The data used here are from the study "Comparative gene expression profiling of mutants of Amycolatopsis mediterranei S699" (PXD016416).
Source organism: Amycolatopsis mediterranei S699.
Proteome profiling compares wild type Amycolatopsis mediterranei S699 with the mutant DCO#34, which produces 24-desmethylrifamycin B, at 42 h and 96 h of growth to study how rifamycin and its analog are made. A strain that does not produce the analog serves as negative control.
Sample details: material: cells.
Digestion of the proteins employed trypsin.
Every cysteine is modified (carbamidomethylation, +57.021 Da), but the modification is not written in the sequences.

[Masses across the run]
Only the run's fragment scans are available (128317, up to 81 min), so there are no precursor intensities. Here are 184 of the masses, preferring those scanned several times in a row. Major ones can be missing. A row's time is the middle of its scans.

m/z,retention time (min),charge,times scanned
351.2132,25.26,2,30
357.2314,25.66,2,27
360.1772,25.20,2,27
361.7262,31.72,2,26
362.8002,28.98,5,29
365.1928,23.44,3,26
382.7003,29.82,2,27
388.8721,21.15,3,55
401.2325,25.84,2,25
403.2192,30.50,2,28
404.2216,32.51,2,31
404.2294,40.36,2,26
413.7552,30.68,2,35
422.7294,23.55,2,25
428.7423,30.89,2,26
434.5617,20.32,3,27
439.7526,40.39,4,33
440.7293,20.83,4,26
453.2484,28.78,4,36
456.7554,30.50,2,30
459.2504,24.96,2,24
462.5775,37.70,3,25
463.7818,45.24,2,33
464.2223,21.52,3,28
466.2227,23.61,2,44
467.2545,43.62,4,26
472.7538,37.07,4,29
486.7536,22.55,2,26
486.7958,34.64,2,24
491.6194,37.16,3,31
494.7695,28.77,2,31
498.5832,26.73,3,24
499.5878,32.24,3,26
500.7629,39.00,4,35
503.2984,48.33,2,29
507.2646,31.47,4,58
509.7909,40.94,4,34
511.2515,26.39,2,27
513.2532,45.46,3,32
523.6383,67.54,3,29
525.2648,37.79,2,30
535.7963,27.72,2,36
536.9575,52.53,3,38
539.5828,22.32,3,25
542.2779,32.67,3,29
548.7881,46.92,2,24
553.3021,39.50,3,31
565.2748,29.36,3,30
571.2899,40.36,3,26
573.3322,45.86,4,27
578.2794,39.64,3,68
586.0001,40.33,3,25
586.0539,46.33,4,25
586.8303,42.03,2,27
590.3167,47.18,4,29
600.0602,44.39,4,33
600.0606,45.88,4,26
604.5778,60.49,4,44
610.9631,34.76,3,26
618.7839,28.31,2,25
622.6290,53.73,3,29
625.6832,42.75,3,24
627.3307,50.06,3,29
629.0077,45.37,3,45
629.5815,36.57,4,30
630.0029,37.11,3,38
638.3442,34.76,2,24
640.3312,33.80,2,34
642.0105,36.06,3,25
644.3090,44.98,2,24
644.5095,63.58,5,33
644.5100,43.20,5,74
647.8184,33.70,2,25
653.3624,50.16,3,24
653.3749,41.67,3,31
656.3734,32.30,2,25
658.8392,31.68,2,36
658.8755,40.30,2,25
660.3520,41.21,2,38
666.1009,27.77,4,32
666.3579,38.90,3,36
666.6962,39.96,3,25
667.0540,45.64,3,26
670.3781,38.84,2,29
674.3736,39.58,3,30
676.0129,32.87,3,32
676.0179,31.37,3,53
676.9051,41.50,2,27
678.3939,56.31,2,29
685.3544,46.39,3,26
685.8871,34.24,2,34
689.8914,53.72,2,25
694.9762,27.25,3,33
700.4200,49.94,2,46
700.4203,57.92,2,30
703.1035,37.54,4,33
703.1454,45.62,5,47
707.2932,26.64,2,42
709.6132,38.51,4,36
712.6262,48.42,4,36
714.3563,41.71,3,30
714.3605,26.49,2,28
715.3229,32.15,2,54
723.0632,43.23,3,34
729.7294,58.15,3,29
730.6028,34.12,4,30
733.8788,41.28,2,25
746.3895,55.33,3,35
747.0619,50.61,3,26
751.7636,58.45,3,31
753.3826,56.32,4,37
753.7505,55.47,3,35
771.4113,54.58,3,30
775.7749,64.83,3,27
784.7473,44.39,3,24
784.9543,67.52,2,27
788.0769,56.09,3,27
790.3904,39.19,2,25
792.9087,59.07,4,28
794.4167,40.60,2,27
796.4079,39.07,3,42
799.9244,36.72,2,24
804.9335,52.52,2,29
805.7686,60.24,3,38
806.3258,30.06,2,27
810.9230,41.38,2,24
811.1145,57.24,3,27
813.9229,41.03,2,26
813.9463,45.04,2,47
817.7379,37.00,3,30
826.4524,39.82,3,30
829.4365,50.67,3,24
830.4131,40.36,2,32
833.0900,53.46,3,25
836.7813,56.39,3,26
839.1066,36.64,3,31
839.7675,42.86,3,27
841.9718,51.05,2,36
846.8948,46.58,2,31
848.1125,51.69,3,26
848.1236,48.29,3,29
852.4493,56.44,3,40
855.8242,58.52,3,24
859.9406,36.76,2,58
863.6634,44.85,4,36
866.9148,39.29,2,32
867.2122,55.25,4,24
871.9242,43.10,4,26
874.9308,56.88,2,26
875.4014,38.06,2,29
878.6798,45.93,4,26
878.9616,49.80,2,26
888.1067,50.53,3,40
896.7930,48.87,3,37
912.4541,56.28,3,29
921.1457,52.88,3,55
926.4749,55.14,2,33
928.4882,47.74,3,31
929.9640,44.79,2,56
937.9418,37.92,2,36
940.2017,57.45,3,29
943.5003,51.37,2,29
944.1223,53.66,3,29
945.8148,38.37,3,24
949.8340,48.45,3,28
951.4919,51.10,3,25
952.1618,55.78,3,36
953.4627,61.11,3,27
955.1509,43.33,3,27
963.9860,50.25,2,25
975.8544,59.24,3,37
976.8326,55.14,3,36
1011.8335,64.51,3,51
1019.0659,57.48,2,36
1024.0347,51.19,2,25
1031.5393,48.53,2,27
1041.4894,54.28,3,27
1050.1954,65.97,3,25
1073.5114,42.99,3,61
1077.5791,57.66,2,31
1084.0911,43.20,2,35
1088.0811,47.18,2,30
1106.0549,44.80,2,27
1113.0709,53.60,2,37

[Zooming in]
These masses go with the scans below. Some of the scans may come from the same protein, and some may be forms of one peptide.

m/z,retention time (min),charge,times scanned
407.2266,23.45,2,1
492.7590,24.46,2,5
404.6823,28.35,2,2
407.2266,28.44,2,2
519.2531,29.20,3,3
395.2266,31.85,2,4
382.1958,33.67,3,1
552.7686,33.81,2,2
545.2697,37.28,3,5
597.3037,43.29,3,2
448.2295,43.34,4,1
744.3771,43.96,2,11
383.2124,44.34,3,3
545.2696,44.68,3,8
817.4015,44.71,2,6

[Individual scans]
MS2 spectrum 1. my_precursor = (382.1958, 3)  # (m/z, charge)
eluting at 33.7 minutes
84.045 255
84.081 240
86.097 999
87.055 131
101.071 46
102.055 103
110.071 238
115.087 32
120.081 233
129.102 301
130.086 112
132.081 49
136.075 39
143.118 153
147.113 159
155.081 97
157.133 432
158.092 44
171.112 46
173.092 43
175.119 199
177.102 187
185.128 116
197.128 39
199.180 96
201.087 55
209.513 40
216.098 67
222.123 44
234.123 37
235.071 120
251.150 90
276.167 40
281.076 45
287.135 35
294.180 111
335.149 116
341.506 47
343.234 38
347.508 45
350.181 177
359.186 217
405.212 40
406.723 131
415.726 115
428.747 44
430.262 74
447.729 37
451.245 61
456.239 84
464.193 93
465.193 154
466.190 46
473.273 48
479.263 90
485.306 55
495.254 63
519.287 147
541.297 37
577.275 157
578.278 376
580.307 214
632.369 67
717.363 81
Likeliest peptide: NEALHTGQFK 99%
Identified fragments:
m/z 84.045: imm(E-H2O)
m/z 84.081: imm(K-NH3)
m/z 86.097: imm(L/I)
m/z 87.055: a1
m/z 101.071: imm(Q)
m/z 102.055: imm(E)
m/z 110.071: imm(H)
m/z 120.081: imm(F)
m/z 129.102: y1-H2O
m/z 130.086: y1-NH3
m/z 147.113: y1
m/z 157.133: int. AL-CO
m/z 173.092: int. EA-CO
m/z 185.128: int. AL
m/z 201.087: int. EA
m/z 216.098: a2
m/z 251.150: int. LH
m/z 287.135: a3
m/z 294.180: y2
m/z 350.181: y6-H2O++
m/z 359.186: y6++
m/z 405.212: y3-NH3
m/z 406.723: y7-H2O++
m/z 415.726: y7++
m/z 451.245: y8++
m/z 479.263: y4
m/z 580.307: y5
m/z 717.363: y6

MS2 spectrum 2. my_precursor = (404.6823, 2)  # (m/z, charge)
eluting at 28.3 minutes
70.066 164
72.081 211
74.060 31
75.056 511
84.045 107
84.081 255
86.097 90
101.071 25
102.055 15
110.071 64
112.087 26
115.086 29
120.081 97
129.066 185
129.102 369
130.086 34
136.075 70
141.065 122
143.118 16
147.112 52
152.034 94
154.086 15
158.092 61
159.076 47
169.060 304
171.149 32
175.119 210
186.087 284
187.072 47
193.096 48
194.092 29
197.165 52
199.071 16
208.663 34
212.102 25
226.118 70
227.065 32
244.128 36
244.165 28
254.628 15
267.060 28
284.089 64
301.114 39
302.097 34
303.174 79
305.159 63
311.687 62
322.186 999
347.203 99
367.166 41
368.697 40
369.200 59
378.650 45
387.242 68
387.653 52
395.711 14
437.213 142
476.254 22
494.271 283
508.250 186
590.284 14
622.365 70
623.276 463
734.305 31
Likeliest peptide: GQDADFR 99%
Identified fragments:
m/z 84.045: imm(Q-NH3)
m/z 101.071: imm(Q)
m/z 112.087: imm(R-NH3)
m/z 120.081: imm(F)
m/z 158.092: a2
m/z 159.076: int. DA-CO
m/z 169.060: b2-NH3
m/z 175.119: y1
m/z 186.087: b2
m/z 187.072: int. DA
m/z 254.628: y4++
m/z 284.089: b3-NH3
m/z 301.114: b3
m/z 302.097: int. DAD
m/z 305.159: y2-NH3
m/z 322.186: y2
m/z 367.166: y6-H2O++
m/z 437.213: y3
m/z 508.250: y4
m/z 623.276: y5
m/z 734.305: y6-NH3

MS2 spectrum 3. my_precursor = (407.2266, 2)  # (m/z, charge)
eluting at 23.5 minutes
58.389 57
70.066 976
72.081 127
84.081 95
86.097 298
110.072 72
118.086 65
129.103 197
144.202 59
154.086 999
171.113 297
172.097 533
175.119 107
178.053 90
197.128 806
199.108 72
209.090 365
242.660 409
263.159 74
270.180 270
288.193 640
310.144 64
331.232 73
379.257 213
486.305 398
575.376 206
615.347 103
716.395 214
Likeliest peptide: PTEPITR 95%
Identified fragments:
m/z 70.066: imm(P)
m/z 86.097: imm(L/I)
m/z 171.113: a2
m/z 175.119: y1
m/z 199.108: b2
m/z 310.144: b3-H2O
m/z 486.305: y4
m/z 615.347: y5
m/z 716.395: y6

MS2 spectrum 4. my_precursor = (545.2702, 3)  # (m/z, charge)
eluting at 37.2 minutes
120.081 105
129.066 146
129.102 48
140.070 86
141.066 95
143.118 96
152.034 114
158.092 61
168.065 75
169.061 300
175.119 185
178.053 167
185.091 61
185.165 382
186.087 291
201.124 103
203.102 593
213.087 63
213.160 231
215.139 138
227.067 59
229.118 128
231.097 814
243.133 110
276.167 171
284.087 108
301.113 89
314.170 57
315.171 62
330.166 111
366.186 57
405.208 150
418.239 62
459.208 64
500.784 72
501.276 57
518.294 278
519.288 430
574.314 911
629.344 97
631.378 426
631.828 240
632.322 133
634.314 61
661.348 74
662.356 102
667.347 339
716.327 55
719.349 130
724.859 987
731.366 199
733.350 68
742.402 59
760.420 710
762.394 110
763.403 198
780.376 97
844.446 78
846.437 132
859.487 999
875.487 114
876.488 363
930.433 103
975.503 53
Against scan 2, this peptide measures about 825.44 Da heavier. Recurring here: scan 2's b2, b3 and y1. Moved by the same mass, divided by the ion's charge: that scan's y4++ to 667.347 (y12++ here).
Likeliest peptide: GQDADFRLPDTGVSR 99%
Identified fragments:
m/z 120.081: imm(F)
m/z 158.092: a2
m/z 169.061: b2-NH3
m/z 175.119: y1
m/z 186.087: b2
m/z 284.087: b3-NH3
m/z 301.113: b3
m/z 366.186: y7++
m/z 418.239: y4
m/z 500.784: y9++
m/z 501.276: y5-H2O
m/z 519.288: y5
m/z 574.314: y10++
m/z 631.828: y11++
m/z 634.314: y6
m/z 667.347: y12++
m/z 724.859: y13++
m/z 731.366: y7
m/z 780.376: y14-NH3++
m/z 844.446: y8
Probably mixed in: TEVELLETR (2+, m/z 545.29): b2 231.097, y2 276.167, b3 330.166, y3 405.208, b4 459.208, y4 518.294, y5 631.378, y6 760.420, y7 859.487

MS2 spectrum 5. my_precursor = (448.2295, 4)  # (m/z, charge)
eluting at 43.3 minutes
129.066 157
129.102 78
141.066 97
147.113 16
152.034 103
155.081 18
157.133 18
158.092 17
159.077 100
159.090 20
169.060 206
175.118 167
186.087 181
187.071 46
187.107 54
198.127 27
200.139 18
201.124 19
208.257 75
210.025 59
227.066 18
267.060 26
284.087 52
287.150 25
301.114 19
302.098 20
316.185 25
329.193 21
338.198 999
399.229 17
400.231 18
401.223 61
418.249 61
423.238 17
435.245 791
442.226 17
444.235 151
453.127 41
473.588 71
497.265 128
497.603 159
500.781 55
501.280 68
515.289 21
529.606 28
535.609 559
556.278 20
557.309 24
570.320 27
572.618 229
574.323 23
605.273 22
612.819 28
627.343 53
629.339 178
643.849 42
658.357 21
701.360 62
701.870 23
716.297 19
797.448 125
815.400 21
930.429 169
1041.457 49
Against scan 4, this peptide measures about 156.10 Da heavier. The peaks in common include that scan's b2, b3 and y1. Moved by the same mass, divided by the ion's charge: that scan's y7++ to 444.235 (y8++ here).
Likeliest peptide: GQDADFRLPDTGVSRR 99%
Identified fragments:
m/z 141.066: int. TG-H2O
m/z 158.092: a2
m/z 159.077: int. TG
m/z 169.060: b2-NH3
m/z 175.118: y1
m/z 186.087: b2
m/z 187.071: int. DA
m/z 187.107: int. VS
m/z 284.087: b3-NH3
m/z 301.114: b3
m/z 302.098: int. DAD
m/z 329.193: y6-H2O++
m/z 338.198: y6++
m/z 400.231: int. GVSR
m/z 401.223: y3-NH3
m/z 418.249: y3
m/z 435.245: y11+++
m/z 444.235: y8++
m/z 473.588: y12+++
m/z 497.265: y13+++
m/z 497.603: y13+++ M+1
m/z 500.781: y9++
m/z 501.280: y9++ M+1
m/z 535.609: y14+++
m/z 557.309: y5-NH3
m/z 570.320: y10-NH3++
m/z 643.849: y11-NH3++
m/z 658.357: y6-NH3
m/z 701.360: y12-NH3++

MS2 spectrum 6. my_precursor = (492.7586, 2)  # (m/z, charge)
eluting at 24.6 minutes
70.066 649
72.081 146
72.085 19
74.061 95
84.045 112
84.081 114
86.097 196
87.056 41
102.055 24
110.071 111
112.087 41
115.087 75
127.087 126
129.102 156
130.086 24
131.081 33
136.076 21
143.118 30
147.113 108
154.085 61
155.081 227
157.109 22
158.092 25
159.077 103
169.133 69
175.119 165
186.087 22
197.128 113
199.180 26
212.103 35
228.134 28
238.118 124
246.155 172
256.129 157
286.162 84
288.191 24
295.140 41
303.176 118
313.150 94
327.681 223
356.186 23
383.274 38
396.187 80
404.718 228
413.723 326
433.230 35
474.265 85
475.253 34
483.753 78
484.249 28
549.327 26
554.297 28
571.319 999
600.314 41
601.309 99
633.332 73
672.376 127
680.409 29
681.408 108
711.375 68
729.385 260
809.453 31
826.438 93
Likeliest peptide: TGPGTPVEAR 99%
Identified fragments:
m/z 70.066: imm(P)
m/z 72.081: imm(V)
m/z 74.061: a1
m/z 84.045: imm(E-H2O)
m/z 102.055: imm(E)
m/z 112.087: imm(R-NH3)
m/z 127.087: int. GP-CO
m/z 131.081: a2
m/z 155.081: int. GP
m/z 157.109: y1-H2O
m/z 158.092: y1-NH3
m/z 159.077: b2
m/z 169.133: int. PV-CO
m/z 175.119: y1
m/z 197.128: int. PV
m/z 212.103: int. GPG
m/z 228.134: a3
m/z 238.118: b3-H2O
m/z 246.155: y2
m/z 256.129: b3
m/z 286.162: y5++
m/z 295.140: b4-H2O
m/z 313.150: b4
m/z 327.681: y6-H2O++
m/z 396.187: b5-H2O
m/z 404.718: y8-H2O++
m/z 413.723: y8++
m/z 433.230: y9-H2O++
m/z 474.265: y4
m/z 483.753: p-H2O++
m/z 484.249: p-NH3++
m/z 554.297: y5-NH3
m/z 571.319: y5
m/z 711.375: y7-H2O
m/z 729.385: y7
m/z 826.438: y8

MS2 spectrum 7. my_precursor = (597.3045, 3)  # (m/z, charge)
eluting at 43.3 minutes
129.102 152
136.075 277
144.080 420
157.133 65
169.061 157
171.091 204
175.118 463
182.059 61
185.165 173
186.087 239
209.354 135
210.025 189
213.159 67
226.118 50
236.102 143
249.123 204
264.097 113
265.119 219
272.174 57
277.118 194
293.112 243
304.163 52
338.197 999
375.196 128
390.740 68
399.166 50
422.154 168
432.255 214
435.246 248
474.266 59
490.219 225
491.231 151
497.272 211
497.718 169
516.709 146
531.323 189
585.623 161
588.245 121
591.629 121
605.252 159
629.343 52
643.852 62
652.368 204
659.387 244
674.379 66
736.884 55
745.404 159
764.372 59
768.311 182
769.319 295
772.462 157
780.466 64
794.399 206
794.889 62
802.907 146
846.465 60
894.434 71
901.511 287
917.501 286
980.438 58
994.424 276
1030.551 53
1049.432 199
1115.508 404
Same neutral mass as scan 5, at another charge and at about the same time. The peaks in common include that scan's b2, y1 and y6++.
Likeliest peptide: GQDADFRLPDTGVSRR 90%
Identified fragments:
m/z 169.061: b2-NH3
m/z 175.118: y1
m/z 186.087: b2
m/z 338.197: y6++
m/z 591.629: p-NH3+++
m/z 643.852: y11-NH3++
m/z 652.368: y11++
m/z 736.884: y13-NH3++
m/z 794.399: y14-NH3++
m/z 802.907: y14++
m/z 1115.508: b10
Probably mixed in: YEELQVTVGR (2+, m/z 597.31): b2 293.112, b3 422.154, y4 432.255, y5 531.323, y7 772.462, y8 901.511, y9 1030.551

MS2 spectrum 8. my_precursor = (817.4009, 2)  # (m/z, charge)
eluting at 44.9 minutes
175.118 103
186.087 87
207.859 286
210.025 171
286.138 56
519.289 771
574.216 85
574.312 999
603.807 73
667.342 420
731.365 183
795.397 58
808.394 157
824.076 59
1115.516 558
Same neutral mass as scan 4, in a different charge state, but 8 min later. Shared peaks include that scan's b2, y1, y5, y7, y10++ and y12++.
Likeliest peptide: GQDADFRLPDTGVSR 90%
Identified fragments:
m/z 175.118: y1
m/z 186.087: b2
m/z 519.289: y5
m/z 574.312: y10++
m/z 667.342: y12++
m/z 731.365: y7
m/z 808.394: p-H2O++
m/z 1115.516: b10

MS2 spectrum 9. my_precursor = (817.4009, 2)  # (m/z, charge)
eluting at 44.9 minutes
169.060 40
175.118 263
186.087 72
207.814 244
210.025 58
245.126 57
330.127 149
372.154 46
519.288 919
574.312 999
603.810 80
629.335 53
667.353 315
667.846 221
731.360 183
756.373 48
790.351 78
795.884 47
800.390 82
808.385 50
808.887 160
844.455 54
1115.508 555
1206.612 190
The same precursor as scan 8 and at about the same time. Shared peaks include that scan's b2, b10, y1, y5, y7, y10++ and y12++.
Likeliest peptide: GQDADFRLPDTGVSR 99%
Identified fragments:
m/z 169.060: b2-NH3
m/z 175.118: y1
m/z 186.087: b2
m/z 245.126: y2-NH3
m/z 372.154: b4
m/z 519.288: y5
m/z 574.312: y10++
m/z 667.353: y12++
m/z 731.360: y7
m/z 790.351: b7
m/z 808.385: p-H2O++
m/z 808.887: p-NH3++
m/z 844.455: y8
m/z 1115.508: b10

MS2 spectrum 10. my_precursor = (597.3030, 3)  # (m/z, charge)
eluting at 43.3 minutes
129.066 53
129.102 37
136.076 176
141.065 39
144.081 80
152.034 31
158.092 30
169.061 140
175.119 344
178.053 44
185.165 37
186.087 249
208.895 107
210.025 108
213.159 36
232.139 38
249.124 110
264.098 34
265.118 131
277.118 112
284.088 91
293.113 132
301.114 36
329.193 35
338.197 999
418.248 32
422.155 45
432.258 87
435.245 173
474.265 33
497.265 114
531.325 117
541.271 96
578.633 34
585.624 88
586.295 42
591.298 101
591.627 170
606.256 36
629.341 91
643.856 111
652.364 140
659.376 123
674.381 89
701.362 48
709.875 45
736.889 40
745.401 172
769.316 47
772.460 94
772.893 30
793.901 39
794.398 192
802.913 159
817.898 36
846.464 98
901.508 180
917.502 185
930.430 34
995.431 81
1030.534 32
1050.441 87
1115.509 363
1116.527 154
The same neutral mass as scan 5, at another charge and at about the same time. The peaks in common include scan 5's b2, b3, y1, y3, y6++ and y13+++.
Likeliest peptide: GQDADFRLPDTGVSRR 90%
Identified fragments:
m/z 158.092: a2
m/z 169.061: b2-NH3
m/z 175.119: y1
m/z 186.087: b2
m/z 284.088: b3-NH3
m/z 301.114: b3
m/z 329.193: y6-H2O++
m/z 338.197: y6++
m/z 418.248: y3
m/z 497.265: y13+++
m/z 591.298: p-H2O+++
m/z 591.627: p-NH3+++
m/z 643.856: y11-NH3++
m/z 652.364: y11++
m/z 701.362: y12-NH3++
m/z 709.875: y12++
m/z 736.889: y13-NH3++
m/z 745.401: y13++
m/z 793.901: y14-H2O++
m/z 794.398: y14-NH3++
m/z 802.913: y14++
m/z 1115.509: b10
Probably mixed in: YEELQVTVGR (2+, m/z 597.31): y2 232.139, b2 293.113, b3 422.155, y4 432.258, y5 531.325, y8 901.508

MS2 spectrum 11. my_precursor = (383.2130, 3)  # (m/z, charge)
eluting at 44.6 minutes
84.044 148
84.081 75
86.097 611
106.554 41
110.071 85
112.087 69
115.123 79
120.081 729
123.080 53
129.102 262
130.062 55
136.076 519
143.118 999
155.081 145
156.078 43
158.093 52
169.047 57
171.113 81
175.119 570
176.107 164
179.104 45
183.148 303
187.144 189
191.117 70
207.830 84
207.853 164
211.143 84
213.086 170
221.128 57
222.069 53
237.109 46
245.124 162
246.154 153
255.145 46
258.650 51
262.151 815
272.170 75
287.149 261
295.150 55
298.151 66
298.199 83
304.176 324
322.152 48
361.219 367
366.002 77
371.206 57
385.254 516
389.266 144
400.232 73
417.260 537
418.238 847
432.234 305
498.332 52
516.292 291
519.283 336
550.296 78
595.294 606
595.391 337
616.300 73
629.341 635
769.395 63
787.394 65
Compared with scan 8, the neutral mass is about 486.17 Da lighter. Recurring here: that scan's y1 and y5. Shifted by that mass: that scan's b10 to 629.341 (b5 here).
Likeliest peptide: FRLPDTGVSR 99%
Identified fragments:
m/z 86.097: imm(L/I)
m/z 112.087: imm(R-NH3)
m/z 120.081: imm(F)
m/z 158.093: y1-NH3
m/z 175.119: y1
m/z 183.148: int. LP-CO
m/z 211.143: int. LP
m/z 213.086: int. PD
m/z 245.124: y2-NH3
m/z 262.151: y2
m/z 287.149: b2-NH3
m/z 304.176: b2
m/z 361.219: y3
m/z 389.266: a3
m/z 400.232: b3-NH3
m/z 417.260: b3
m/z 418.238: y4
m/z 519.283: y5
m/z 616.300: y6-H2O
m/z 629.341: b5
m/z 769.395: b7-H2O

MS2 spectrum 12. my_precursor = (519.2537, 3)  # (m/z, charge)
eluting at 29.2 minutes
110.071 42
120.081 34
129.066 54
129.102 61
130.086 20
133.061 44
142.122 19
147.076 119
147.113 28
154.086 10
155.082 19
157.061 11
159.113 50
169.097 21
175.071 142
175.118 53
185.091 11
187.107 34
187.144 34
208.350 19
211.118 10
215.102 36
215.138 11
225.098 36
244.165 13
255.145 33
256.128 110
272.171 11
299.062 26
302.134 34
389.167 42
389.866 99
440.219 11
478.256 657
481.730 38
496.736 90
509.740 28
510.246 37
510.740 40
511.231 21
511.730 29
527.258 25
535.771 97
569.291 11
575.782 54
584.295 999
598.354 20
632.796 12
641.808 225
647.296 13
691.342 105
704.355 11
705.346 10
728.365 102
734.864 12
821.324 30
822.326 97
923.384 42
Likeliest peptide: SSVDPDARPSGAGSPR 99%
Identified fragments:
m/z 129.066: int. GA
m/z 147.076: a2
m/z 157.061: b2-H2O
m/z 159.113: int. SV-CO
m/z 169.097: int. SV-H2O
m/z 175.071: b2
m/z 175.118: y1
m/z 185.091: int. PS
m/z 187.107: int. SV
m/z 215.102: int. VD
m/z 255.145: y2-NH3
m/z 256.128: b3-H2O
m/z 272.171: y2
m/z 302.134: int. SVD
m/z 389.167: b4
m/z 478.256: y10++
m/z 527.258: y6-NH3
m/z 535.771: y11++
m/z 575.782: y12-NH3++
m/z 584.295: y12++
m/z 641.808: y13++
m/z 691.342: y14++
m/z 728.365: y8
m/z 734.864: y15++

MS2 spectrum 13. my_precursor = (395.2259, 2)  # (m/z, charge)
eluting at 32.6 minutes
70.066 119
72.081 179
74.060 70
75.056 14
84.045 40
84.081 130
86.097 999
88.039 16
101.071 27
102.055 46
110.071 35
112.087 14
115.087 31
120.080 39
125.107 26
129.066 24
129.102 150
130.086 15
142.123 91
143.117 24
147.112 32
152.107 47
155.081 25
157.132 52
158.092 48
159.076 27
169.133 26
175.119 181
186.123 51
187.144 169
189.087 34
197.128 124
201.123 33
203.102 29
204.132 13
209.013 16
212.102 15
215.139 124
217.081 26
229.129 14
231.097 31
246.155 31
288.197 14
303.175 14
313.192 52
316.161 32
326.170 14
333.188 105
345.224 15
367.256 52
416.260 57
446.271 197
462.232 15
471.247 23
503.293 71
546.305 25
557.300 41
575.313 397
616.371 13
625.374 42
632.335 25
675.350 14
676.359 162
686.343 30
Likeliest peptide: LTELSAR 99%
Identified fragments:
m/z 74.060: imm(T)
m/z 84.045: imm(E-H2O)
m/z 86.097: imm(L/I)
m/z 102.055: imm(E)
m/z 112.087: imm(R-NH3)
m/z 158.092: y1-NH3
m/z 159.076: int. SA
m/z 175.119: y1
m/z 187.144: a2
m/z 197.128: b2-H2O
m/z 201.123: int. LS
m/z 203.102: int. TE-CO
m/z 215.139: b2
m/z 229.129: y2-NH3
m/z 231.097: int. TE
m/z 246.155: y2
m/z 316.161: y3-NH3
m/z 326.170: b3-H2O
m/z 333.188: y3
m/z 446.271: y4
m/z 557.300: y5-H2O
m/z 575.313: y5
m/z 676.359: y6

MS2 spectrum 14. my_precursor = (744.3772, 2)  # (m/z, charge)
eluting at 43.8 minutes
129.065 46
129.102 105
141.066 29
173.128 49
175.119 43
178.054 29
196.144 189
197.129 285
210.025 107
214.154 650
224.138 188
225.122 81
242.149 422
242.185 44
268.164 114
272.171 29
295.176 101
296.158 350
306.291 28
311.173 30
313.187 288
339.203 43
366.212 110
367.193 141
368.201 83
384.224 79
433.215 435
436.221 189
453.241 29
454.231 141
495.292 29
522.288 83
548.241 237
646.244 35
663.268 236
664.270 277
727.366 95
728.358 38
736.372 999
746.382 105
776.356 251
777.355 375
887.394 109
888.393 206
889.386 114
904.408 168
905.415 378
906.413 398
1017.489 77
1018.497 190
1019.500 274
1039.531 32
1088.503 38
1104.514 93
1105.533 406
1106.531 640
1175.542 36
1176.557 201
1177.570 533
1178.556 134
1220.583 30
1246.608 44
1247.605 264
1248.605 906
Likeliest peptide: QLAASLQLDDGSNR 99%
Identified fragments:
m/z 175.119: y1
m/z 214.154: a2
m/z 224.138: b2-H2O
m/z 225.122: b2-NH3
m/z 242.149: b2
m/z 295.176: b3-H2O
m/z 296.158: b3-NH3
m/z 313.187: b3
m/z 366.212: b4-H2O
m/z 367.193: b4-NH3
m/z 384.224: b4
m/z 433.215: y4
m/z 453.241: b5-H2O
m/z 454.231: b5-NH3
m/z 548.241: y5
m/z 646.244: y6-NH3
m/z 663.268: y6
m/z 776.356: y7
m/z 904.408: y8
m/z 1017.489: y9
m/z 1246.608: y12

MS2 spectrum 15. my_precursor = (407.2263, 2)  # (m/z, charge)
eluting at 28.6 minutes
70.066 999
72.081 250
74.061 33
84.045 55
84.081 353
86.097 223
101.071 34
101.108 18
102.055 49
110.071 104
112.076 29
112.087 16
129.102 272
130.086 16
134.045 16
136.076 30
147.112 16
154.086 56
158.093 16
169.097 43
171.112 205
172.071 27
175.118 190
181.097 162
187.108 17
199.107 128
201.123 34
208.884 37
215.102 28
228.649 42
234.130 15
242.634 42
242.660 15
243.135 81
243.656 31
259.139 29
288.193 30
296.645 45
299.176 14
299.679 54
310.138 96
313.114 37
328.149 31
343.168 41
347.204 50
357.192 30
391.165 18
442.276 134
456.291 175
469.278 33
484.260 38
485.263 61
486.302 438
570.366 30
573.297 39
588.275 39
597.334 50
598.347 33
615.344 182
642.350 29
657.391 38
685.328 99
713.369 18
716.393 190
The same precursor as scan 3, but 5 min later. The peaks in common include scan 3's b2, y1, y4, y5 and y6.
Likeliest peptide: PTEPITR 98%
Identified fragments:
m/z 70.066: imm(P)
m/z 74.061: imm(T)
m/z 84.045: imm(E-H2O)
m/z 86.097: imm(L/I)
m/z 102.055: imm(E)
m/z 112.087: imm(R-NH3)
m/z 158.093: y1-NH3
m/z 171.112: a2
m/z 175.118: y1
m/z 181.097: b2-H2O
m/z 199.107: b2
m/z 243.656: y4++
m/z 259.139: y2-NH3
m/z 310.138: b3-H2O
m/z 328.149: b3
m/z 469.278: y4-NH3
m/z 486.302: y4
m/z 597.334: y5-H2O
m/z 615.344: y5
m/z 716.393: y6

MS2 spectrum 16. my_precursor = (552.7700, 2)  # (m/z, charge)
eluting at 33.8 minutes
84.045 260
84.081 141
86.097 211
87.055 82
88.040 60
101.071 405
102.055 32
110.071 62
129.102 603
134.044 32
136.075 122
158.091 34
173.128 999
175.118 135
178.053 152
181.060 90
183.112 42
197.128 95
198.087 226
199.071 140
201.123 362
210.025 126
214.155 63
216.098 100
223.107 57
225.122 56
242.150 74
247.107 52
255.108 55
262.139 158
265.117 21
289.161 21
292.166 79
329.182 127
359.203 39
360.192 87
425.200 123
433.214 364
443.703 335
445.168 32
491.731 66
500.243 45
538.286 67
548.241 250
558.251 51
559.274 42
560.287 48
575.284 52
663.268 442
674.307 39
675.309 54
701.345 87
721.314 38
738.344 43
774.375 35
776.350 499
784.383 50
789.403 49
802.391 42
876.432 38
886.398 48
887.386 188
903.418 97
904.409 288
Against scan 14, this peptide measures about 383.21 Da lighter. Shared peaks include scan 14's y1, y4, y5, y6, y7 and y8.
Likeliest peptide: SLQLDDGSNR 99%
Identified fragments:
m/z 84.045: imm(Q-NH3)
m/z 86.097: imm(L/I)
m/z 87.055: imm(N)
m/z 88.040: imm(D)
m/z 101.071: imm(Q)
m/z 158.091: y1-NH3
m/z 173.128: a2
m/z 175.118: y1
m/z 183.112: b2-H2O
m/z 201.123: b2
m/z 214.155: int. LQ-CO
m/z 242.150: int. LQ
m/z 289.161: y2
m/z 329.182: b3
m/z 433.214: y4
m/z 443.703: y8-H2O++
m/z 500.243: y9-H2O++
m/z 548.241: y5
m/z 663.268: y6
m/z 776.350: y7
m/z 886.398: y8-H2O
m/z 887.386: y8-NH3
m/z 904.409: y8

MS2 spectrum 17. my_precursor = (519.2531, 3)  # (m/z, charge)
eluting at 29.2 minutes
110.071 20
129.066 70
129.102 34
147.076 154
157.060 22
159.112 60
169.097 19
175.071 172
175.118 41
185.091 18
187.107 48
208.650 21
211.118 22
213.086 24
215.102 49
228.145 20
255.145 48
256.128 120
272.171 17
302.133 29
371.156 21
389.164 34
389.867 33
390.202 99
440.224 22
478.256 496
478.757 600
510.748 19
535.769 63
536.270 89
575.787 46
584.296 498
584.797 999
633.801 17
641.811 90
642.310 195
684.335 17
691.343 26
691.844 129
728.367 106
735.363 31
Same precursor as scan 12 and at about the same time. The peaks in common include that scan's y1, y2, y8, y10++, y11++, y12++, y13++ and y14++.
Likeliest peptide: SSVDPDARPSGAGSPR 99%
Identified fragments:
m/z 129.066: int. GA
m/z 147.076: a2
m/z 157.060: b2-H2O
m/z 159.112: int. SV-CO
m/z 169.097: int. SV-H2O
m/z 175.071: b2
m/z 175.118: y1
m/z 185.091: int. PS
m/z 187.107: int. SV
m/z 213.086: int. DP
m/z 215.102: int. VD
m/z 228.145: int. AR
m/z 255.145: y2-NH3
m/z 256.128: b3-H2O
m/z 272.171: y2
m/z 302.133: int. SVD
m/z 371.156: b4-H2O
m/z 389.164: b4
m/z 440.224: int. PDAR
m/z 478.256: y10++
m/z 478.757: y10++ M+1
m/z 535.769: y11++
m/z 575.787: y12-NH3++
m/z 584.296: y12++
m/z 641.811: y13++
m/z 691.343: y14++
m/z 728.367: y8

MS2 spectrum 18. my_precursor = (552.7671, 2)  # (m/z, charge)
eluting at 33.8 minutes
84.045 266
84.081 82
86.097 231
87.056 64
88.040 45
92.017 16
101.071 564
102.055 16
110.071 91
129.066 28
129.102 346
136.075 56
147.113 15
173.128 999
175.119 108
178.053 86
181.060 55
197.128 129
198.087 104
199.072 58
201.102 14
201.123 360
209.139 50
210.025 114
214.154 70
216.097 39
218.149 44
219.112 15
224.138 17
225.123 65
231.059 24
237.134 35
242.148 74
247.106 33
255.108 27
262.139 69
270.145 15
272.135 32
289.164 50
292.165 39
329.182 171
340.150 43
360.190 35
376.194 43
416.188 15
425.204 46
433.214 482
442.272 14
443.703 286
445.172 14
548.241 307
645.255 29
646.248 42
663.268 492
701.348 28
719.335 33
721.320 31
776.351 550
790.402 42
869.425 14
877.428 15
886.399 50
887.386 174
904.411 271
The same precursor as scan 16 and at about the same time. Shared peaks include that scan's b3, y1, y2, y4, y5, y6, y7 and y8.
Likeliest peptide: SLQLDDGSNR 99%
Identified fragments:
m/z 84.045: imm(Q-NH3)
m/z 86.097: imm(L/I)
m/z 87.056: imm(N)
m/z 88.040: imm(D)
m/z 101.071: imm(Q)
m/z 173.128: a2
m/z 175.119: y1
m/z 201.123: b2
m/z 214.154: int. LQ-CO
m/z 231.059: int. DD
m/z 242.148: int. LQ
m/z 272.135: y2-NH3
m/z 289.164: y2
m/z 329.182: b3
m/z 376.194: y3
m/z 416.188: y4-NH3
m/z 433.214: y4
m/z 443.703: y8-H2O++
m/z 548.241: y5
m/z 645.255: y6-H2O
m/z 646.248: y6-NH3
m/z 663.268: y6
m/z 776.351: y7
m/z 886.399: y8-H2O
m/z 887.386: y8-NH3
m/z 904.411: y8

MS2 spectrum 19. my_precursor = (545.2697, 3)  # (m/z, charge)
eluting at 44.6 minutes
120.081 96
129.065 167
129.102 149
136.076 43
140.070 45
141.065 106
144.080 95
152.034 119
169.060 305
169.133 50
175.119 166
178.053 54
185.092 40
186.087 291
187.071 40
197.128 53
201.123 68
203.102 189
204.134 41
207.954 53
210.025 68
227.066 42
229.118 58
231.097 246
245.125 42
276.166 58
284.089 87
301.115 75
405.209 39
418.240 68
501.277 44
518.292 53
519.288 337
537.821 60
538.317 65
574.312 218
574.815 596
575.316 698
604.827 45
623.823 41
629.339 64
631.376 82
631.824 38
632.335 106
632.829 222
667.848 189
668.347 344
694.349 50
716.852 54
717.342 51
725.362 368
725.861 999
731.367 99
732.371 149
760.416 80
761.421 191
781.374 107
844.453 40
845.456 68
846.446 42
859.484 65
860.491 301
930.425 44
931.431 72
Same neutral mass as scan 8, in a different charge state and at about the same time. Shared peaks include scan 8's b2, y1, y5, y7 and y10++.
Likeliest peptide: GQDADFRLPDTGVSR 99%
Identified fragments:
m/z 120.081: imm(F)
m/z 169.060: b2-NH3
m/z 175.119: y1
m/z 186.087: b2
m/z 245.125: y2-NH3
m/z 284.089: b3-NH3
m/z 301.115: b3
m/z 418.240: y4
m/z 501.277: y5-H2O
m/z 519.288: y5
m/z 574.312: y10++
m/z 631.824: y11++
m/z 731.367: y7
m/z 844.453: y8

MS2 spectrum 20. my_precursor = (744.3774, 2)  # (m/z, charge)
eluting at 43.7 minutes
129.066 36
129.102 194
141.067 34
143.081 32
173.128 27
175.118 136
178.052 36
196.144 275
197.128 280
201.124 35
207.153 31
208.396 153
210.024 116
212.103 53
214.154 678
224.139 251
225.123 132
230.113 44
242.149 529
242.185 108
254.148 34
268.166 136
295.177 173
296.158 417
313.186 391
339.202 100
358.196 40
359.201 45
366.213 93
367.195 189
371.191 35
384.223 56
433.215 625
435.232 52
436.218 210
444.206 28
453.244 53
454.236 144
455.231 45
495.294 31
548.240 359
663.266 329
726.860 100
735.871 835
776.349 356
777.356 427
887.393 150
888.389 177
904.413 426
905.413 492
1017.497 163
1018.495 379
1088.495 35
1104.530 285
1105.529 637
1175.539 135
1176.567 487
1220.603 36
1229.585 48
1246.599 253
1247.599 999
The same precursor as scan 14 and at about the same time. The peaks in common include that scan's y1, y4, y5, y6, y7, y8, y9 and y12.
Likeliest peptide: QLAASLQLDDGSNR 99%
Identified fragments:
m/z 143.081: int. AA
m/z 173.128: int. SL-CO
m/z 175.118: y1
m/z 201.124: int. SL
m/z 212.103: int. AAS-H2O
m/z 214.154: a2
m/z 224.139: b2-H2O
m/z 225.123: b2-NH3
m/z 230.113: int. AAS
m/z 242.149: b2
m/z 295.177: b3-H2O
m/z 296.158: b3-NH3
m/z 313.186: b3
m/z 366.213: b4-H2O
m/z 367.195: b4-NH3
m/z 384.223: b4
m/z 433.215: y4
m/z 453.244: b5-H2O
m/z 548.240: y5
m/z 663.266: y6
m/z 735.871: p-NH3++
m/z 776.349: y7
m/z 887.393: y8-NH3
m/z 904.413: y8
m/z 905.413: y8 M+1
m/z 1017.497: y9
m/z 1104.530: y10
m/z 1229.585: y12-NH3
m/z 1246.599: y12

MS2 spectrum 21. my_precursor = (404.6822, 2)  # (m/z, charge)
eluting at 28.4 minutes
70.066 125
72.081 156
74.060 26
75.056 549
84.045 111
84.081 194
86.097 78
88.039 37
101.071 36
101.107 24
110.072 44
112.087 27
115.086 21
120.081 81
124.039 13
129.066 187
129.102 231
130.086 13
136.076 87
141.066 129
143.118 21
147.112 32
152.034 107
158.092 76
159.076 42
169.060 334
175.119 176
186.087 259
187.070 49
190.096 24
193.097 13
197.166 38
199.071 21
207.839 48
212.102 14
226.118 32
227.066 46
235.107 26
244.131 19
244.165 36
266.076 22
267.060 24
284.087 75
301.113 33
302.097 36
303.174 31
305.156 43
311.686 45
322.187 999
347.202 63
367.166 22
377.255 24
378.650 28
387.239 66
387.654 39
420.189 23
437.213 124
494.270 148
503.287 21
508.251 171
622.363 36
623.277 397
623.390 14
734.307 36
The same precursor as scan 2 and at about the same time. Recurring here: scan 2's b2, b3, y1, y2, y3, y4 and y5.
Likeliest peptide: GQDADFR 99%
Identified fragments:
m/z 84.045: imm(Q-NH3)
m/z 88.039: imm(D)
m/z 101.071: imm(Q)
m/z 112.087: imm(R-NH3)
m/z 120.081: imm(F)
m/z 158.092: a2
m/z 159.076: int. DA-CO
m/z 169.060: b2-NH3
m/z 175.119: y1
m/z 186.087: b2
m/z 187.070: int. DA
m/z 284.087: b3-NH3
m/z 301.113: b3
m/z 302.097: int. DAD
m/z 305.156: y2-NH3
m/z 322.187: y2
m/z 367.166: y6-H2O++
m/z 420.189: y3-NH3
m/z 437.213: y3
m/z 508.251: y4
m/z 623.277: y5
m/z 734.307: y6-NH3

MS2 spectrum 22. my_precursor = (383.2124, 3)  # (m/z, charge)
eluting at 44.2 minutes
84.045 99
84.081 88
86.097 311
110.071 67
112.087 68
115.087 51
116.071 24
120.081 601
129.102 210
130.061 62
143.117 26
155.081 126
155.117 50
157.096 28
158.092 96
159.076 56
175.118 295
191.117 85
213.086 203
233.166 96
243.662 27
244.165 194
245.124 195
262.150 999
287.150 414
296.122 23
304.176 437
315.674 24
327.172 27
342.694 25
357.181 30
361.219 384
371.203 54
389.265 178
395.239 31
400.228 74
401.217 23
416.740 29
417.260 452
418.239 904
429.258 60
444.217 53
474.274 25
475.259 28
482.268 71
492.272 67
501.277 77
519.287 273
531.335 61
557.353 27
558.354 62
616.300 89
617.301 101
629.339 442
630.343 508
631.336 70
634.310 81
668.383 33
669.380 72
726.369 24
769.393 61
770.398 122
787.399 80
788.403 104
Same precursor as scan 11 and at about the same time. The peaks in common include that scan's b2, b3, b5, y1, y2, y3, y4 and y5.
Likeliest peptide: FRLPDTGVSR 99%
Identified fragments:
m/z 86.097: imm(L/I)
m/z 112.087: imm(R-NH3)
m/z 120.081: imm(F)
m/z 129.102: int. GV-CO
m/z 157.096: int. GV
m/z 158.092: y1-NH3
m/z 159.076: int. TG
m/z 175.118: y1
m/z 213.086: int. PD
m/z 245.124: y2-NH3
m/z 262.150: y2
m/z 287.150: b2-NH3
m/z 304.176: b2
m/z 357.181: b6-NH3++
m/z 361.219: y3
m/z 389.265: a3
m/z 400.228: b3-NH3
m/z 401.217: y4-NH3
m/z 417.260: b3
m/z 418.239: y4
m/z 482.268: int. RLPD
m/z 501.277: y5-H2O
m/z 519.287: y5
m/z 616.300: y6-H2O
m/z 629.339: b5
m/z 634.310: y6
m/z 769.393: b7-H2O

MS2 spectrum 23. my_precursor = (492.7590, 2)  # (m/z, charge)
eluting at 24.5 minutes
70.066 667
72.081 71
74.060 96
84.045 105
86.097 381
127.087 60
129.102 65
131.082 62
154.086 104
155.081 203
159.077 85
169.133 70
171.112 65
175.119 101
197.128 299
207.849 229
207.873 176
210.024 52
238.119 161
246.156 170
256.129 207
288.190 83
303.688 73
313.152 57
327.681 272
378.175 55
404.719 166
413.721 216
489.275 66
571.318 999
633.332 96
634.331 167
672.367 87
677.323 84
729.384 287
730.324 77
Same precursor as scan 6 and at about the same time. The peaks in common include scan 6's b2, b3, b4, y1, y2, y5, y7 and y8++.
Likeliest peptide: TGPGTPVEAR 99%
Identified fragments:
m/z 70.066: imm(P)
m/z 72.081: imm(V)
m/z 74.060: a1
m/z 84.045: imm(E-H2O)
m/z 127.087: int. GP-CO
m/z 131.082: a2
m/z 155.081: int. GP
m/z 159.077: b2
m/z 169.133: int. PV-CO
m/z 175.119: y1
m/z 197.128: int. PV
m/z 238.119: b3-H2O
m/z 246.156: y2
m/z 256.129: b3
m/z 313.152: b4
m/z 327.681: y6-H2O++
m/z 404.719: y8-H2O++
m/z 413.721: y8++
m/z 571.318: y5
m/z 672.367: y6
m/z 729.384: y7

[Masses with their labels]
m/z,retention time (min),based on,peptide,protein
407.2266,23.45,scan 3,PTEPITR,Dolichol-phosphate mannosyltransferase (A0A9R0P513)
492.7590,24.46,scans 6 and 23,TGPGTPVEAR,Dolichol-phosphate mannosyltransferase (A0A9R0P513)
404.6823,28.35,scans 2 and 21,GQDADFR,FHA domain-containing protein (A0A9R0NQ35)
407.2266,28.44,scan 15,PTEPITR,Dolichol-phosphate mannosyltransferase (A0A9R0P513)
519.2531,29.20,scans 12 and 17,SSVDPDARPSGAGSPR,FHA domain-containing protein (A0A9R0NQ35)
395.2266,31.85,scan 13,LTELSAR,Dolichol-phosphate mannosyltransferase (A0A9R0P513)
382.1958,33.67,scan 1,NEALHTGQFK,FHA domain-containing protein (A0A9R0NQ35)
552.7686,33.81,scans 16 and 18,SLQLDDGSNR,FHA domain-containing protein (A0A9R0NQ35)
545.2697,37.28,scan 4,GQDADFRLPDTGVSR,FHA domain-containing protein (A0A9R0NQ35)
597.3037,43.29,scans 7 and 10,GQDADFRLPDTGVSRR,FHA domain-containing protein (A0A9R0NQ35)
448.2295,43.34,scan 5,GQDADFRLPDTGVSRR,FHA domain-containing protein (A0A9R0NQ35)
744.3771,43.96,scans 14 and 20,QLAASLQLDDGSNR,FHA domain-containing protein (A0A9R0NQ35)
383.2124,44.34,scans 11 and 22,FRLPDTGVSR,FHA domain-containing protein (A0A9R0NQ35)
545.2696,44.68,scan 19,GQDADFRLPDTGVSR,FHA domain-containing protein (A0A9R0NQ35)
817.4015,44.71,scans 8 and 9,GQDADFRLPDTGVSR,FHA domain-containing protein (A0A9R0NQ35)

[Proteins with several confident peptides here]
- Scans 1, 2, 4, 5, 7, 8, 9, 10, 11, 12, 14, 16, 17, 18, 19, 20, 21 and 22: 8 peptides of FHA domain-containing protein (RAM_00285, A0A9R0NQ35). These scans cover residues 107-116, 119-134, 316-329 and 343-358 of its 411 residues.
- Scans 3, 6, 13, 15 and 23: 3 peptides of Dolichol-phosphate mannosyltransferase (RAM_40000, A0A9R0P513). These scans cover residues 2-8, 60-66 and 315-324 of its 334 residues.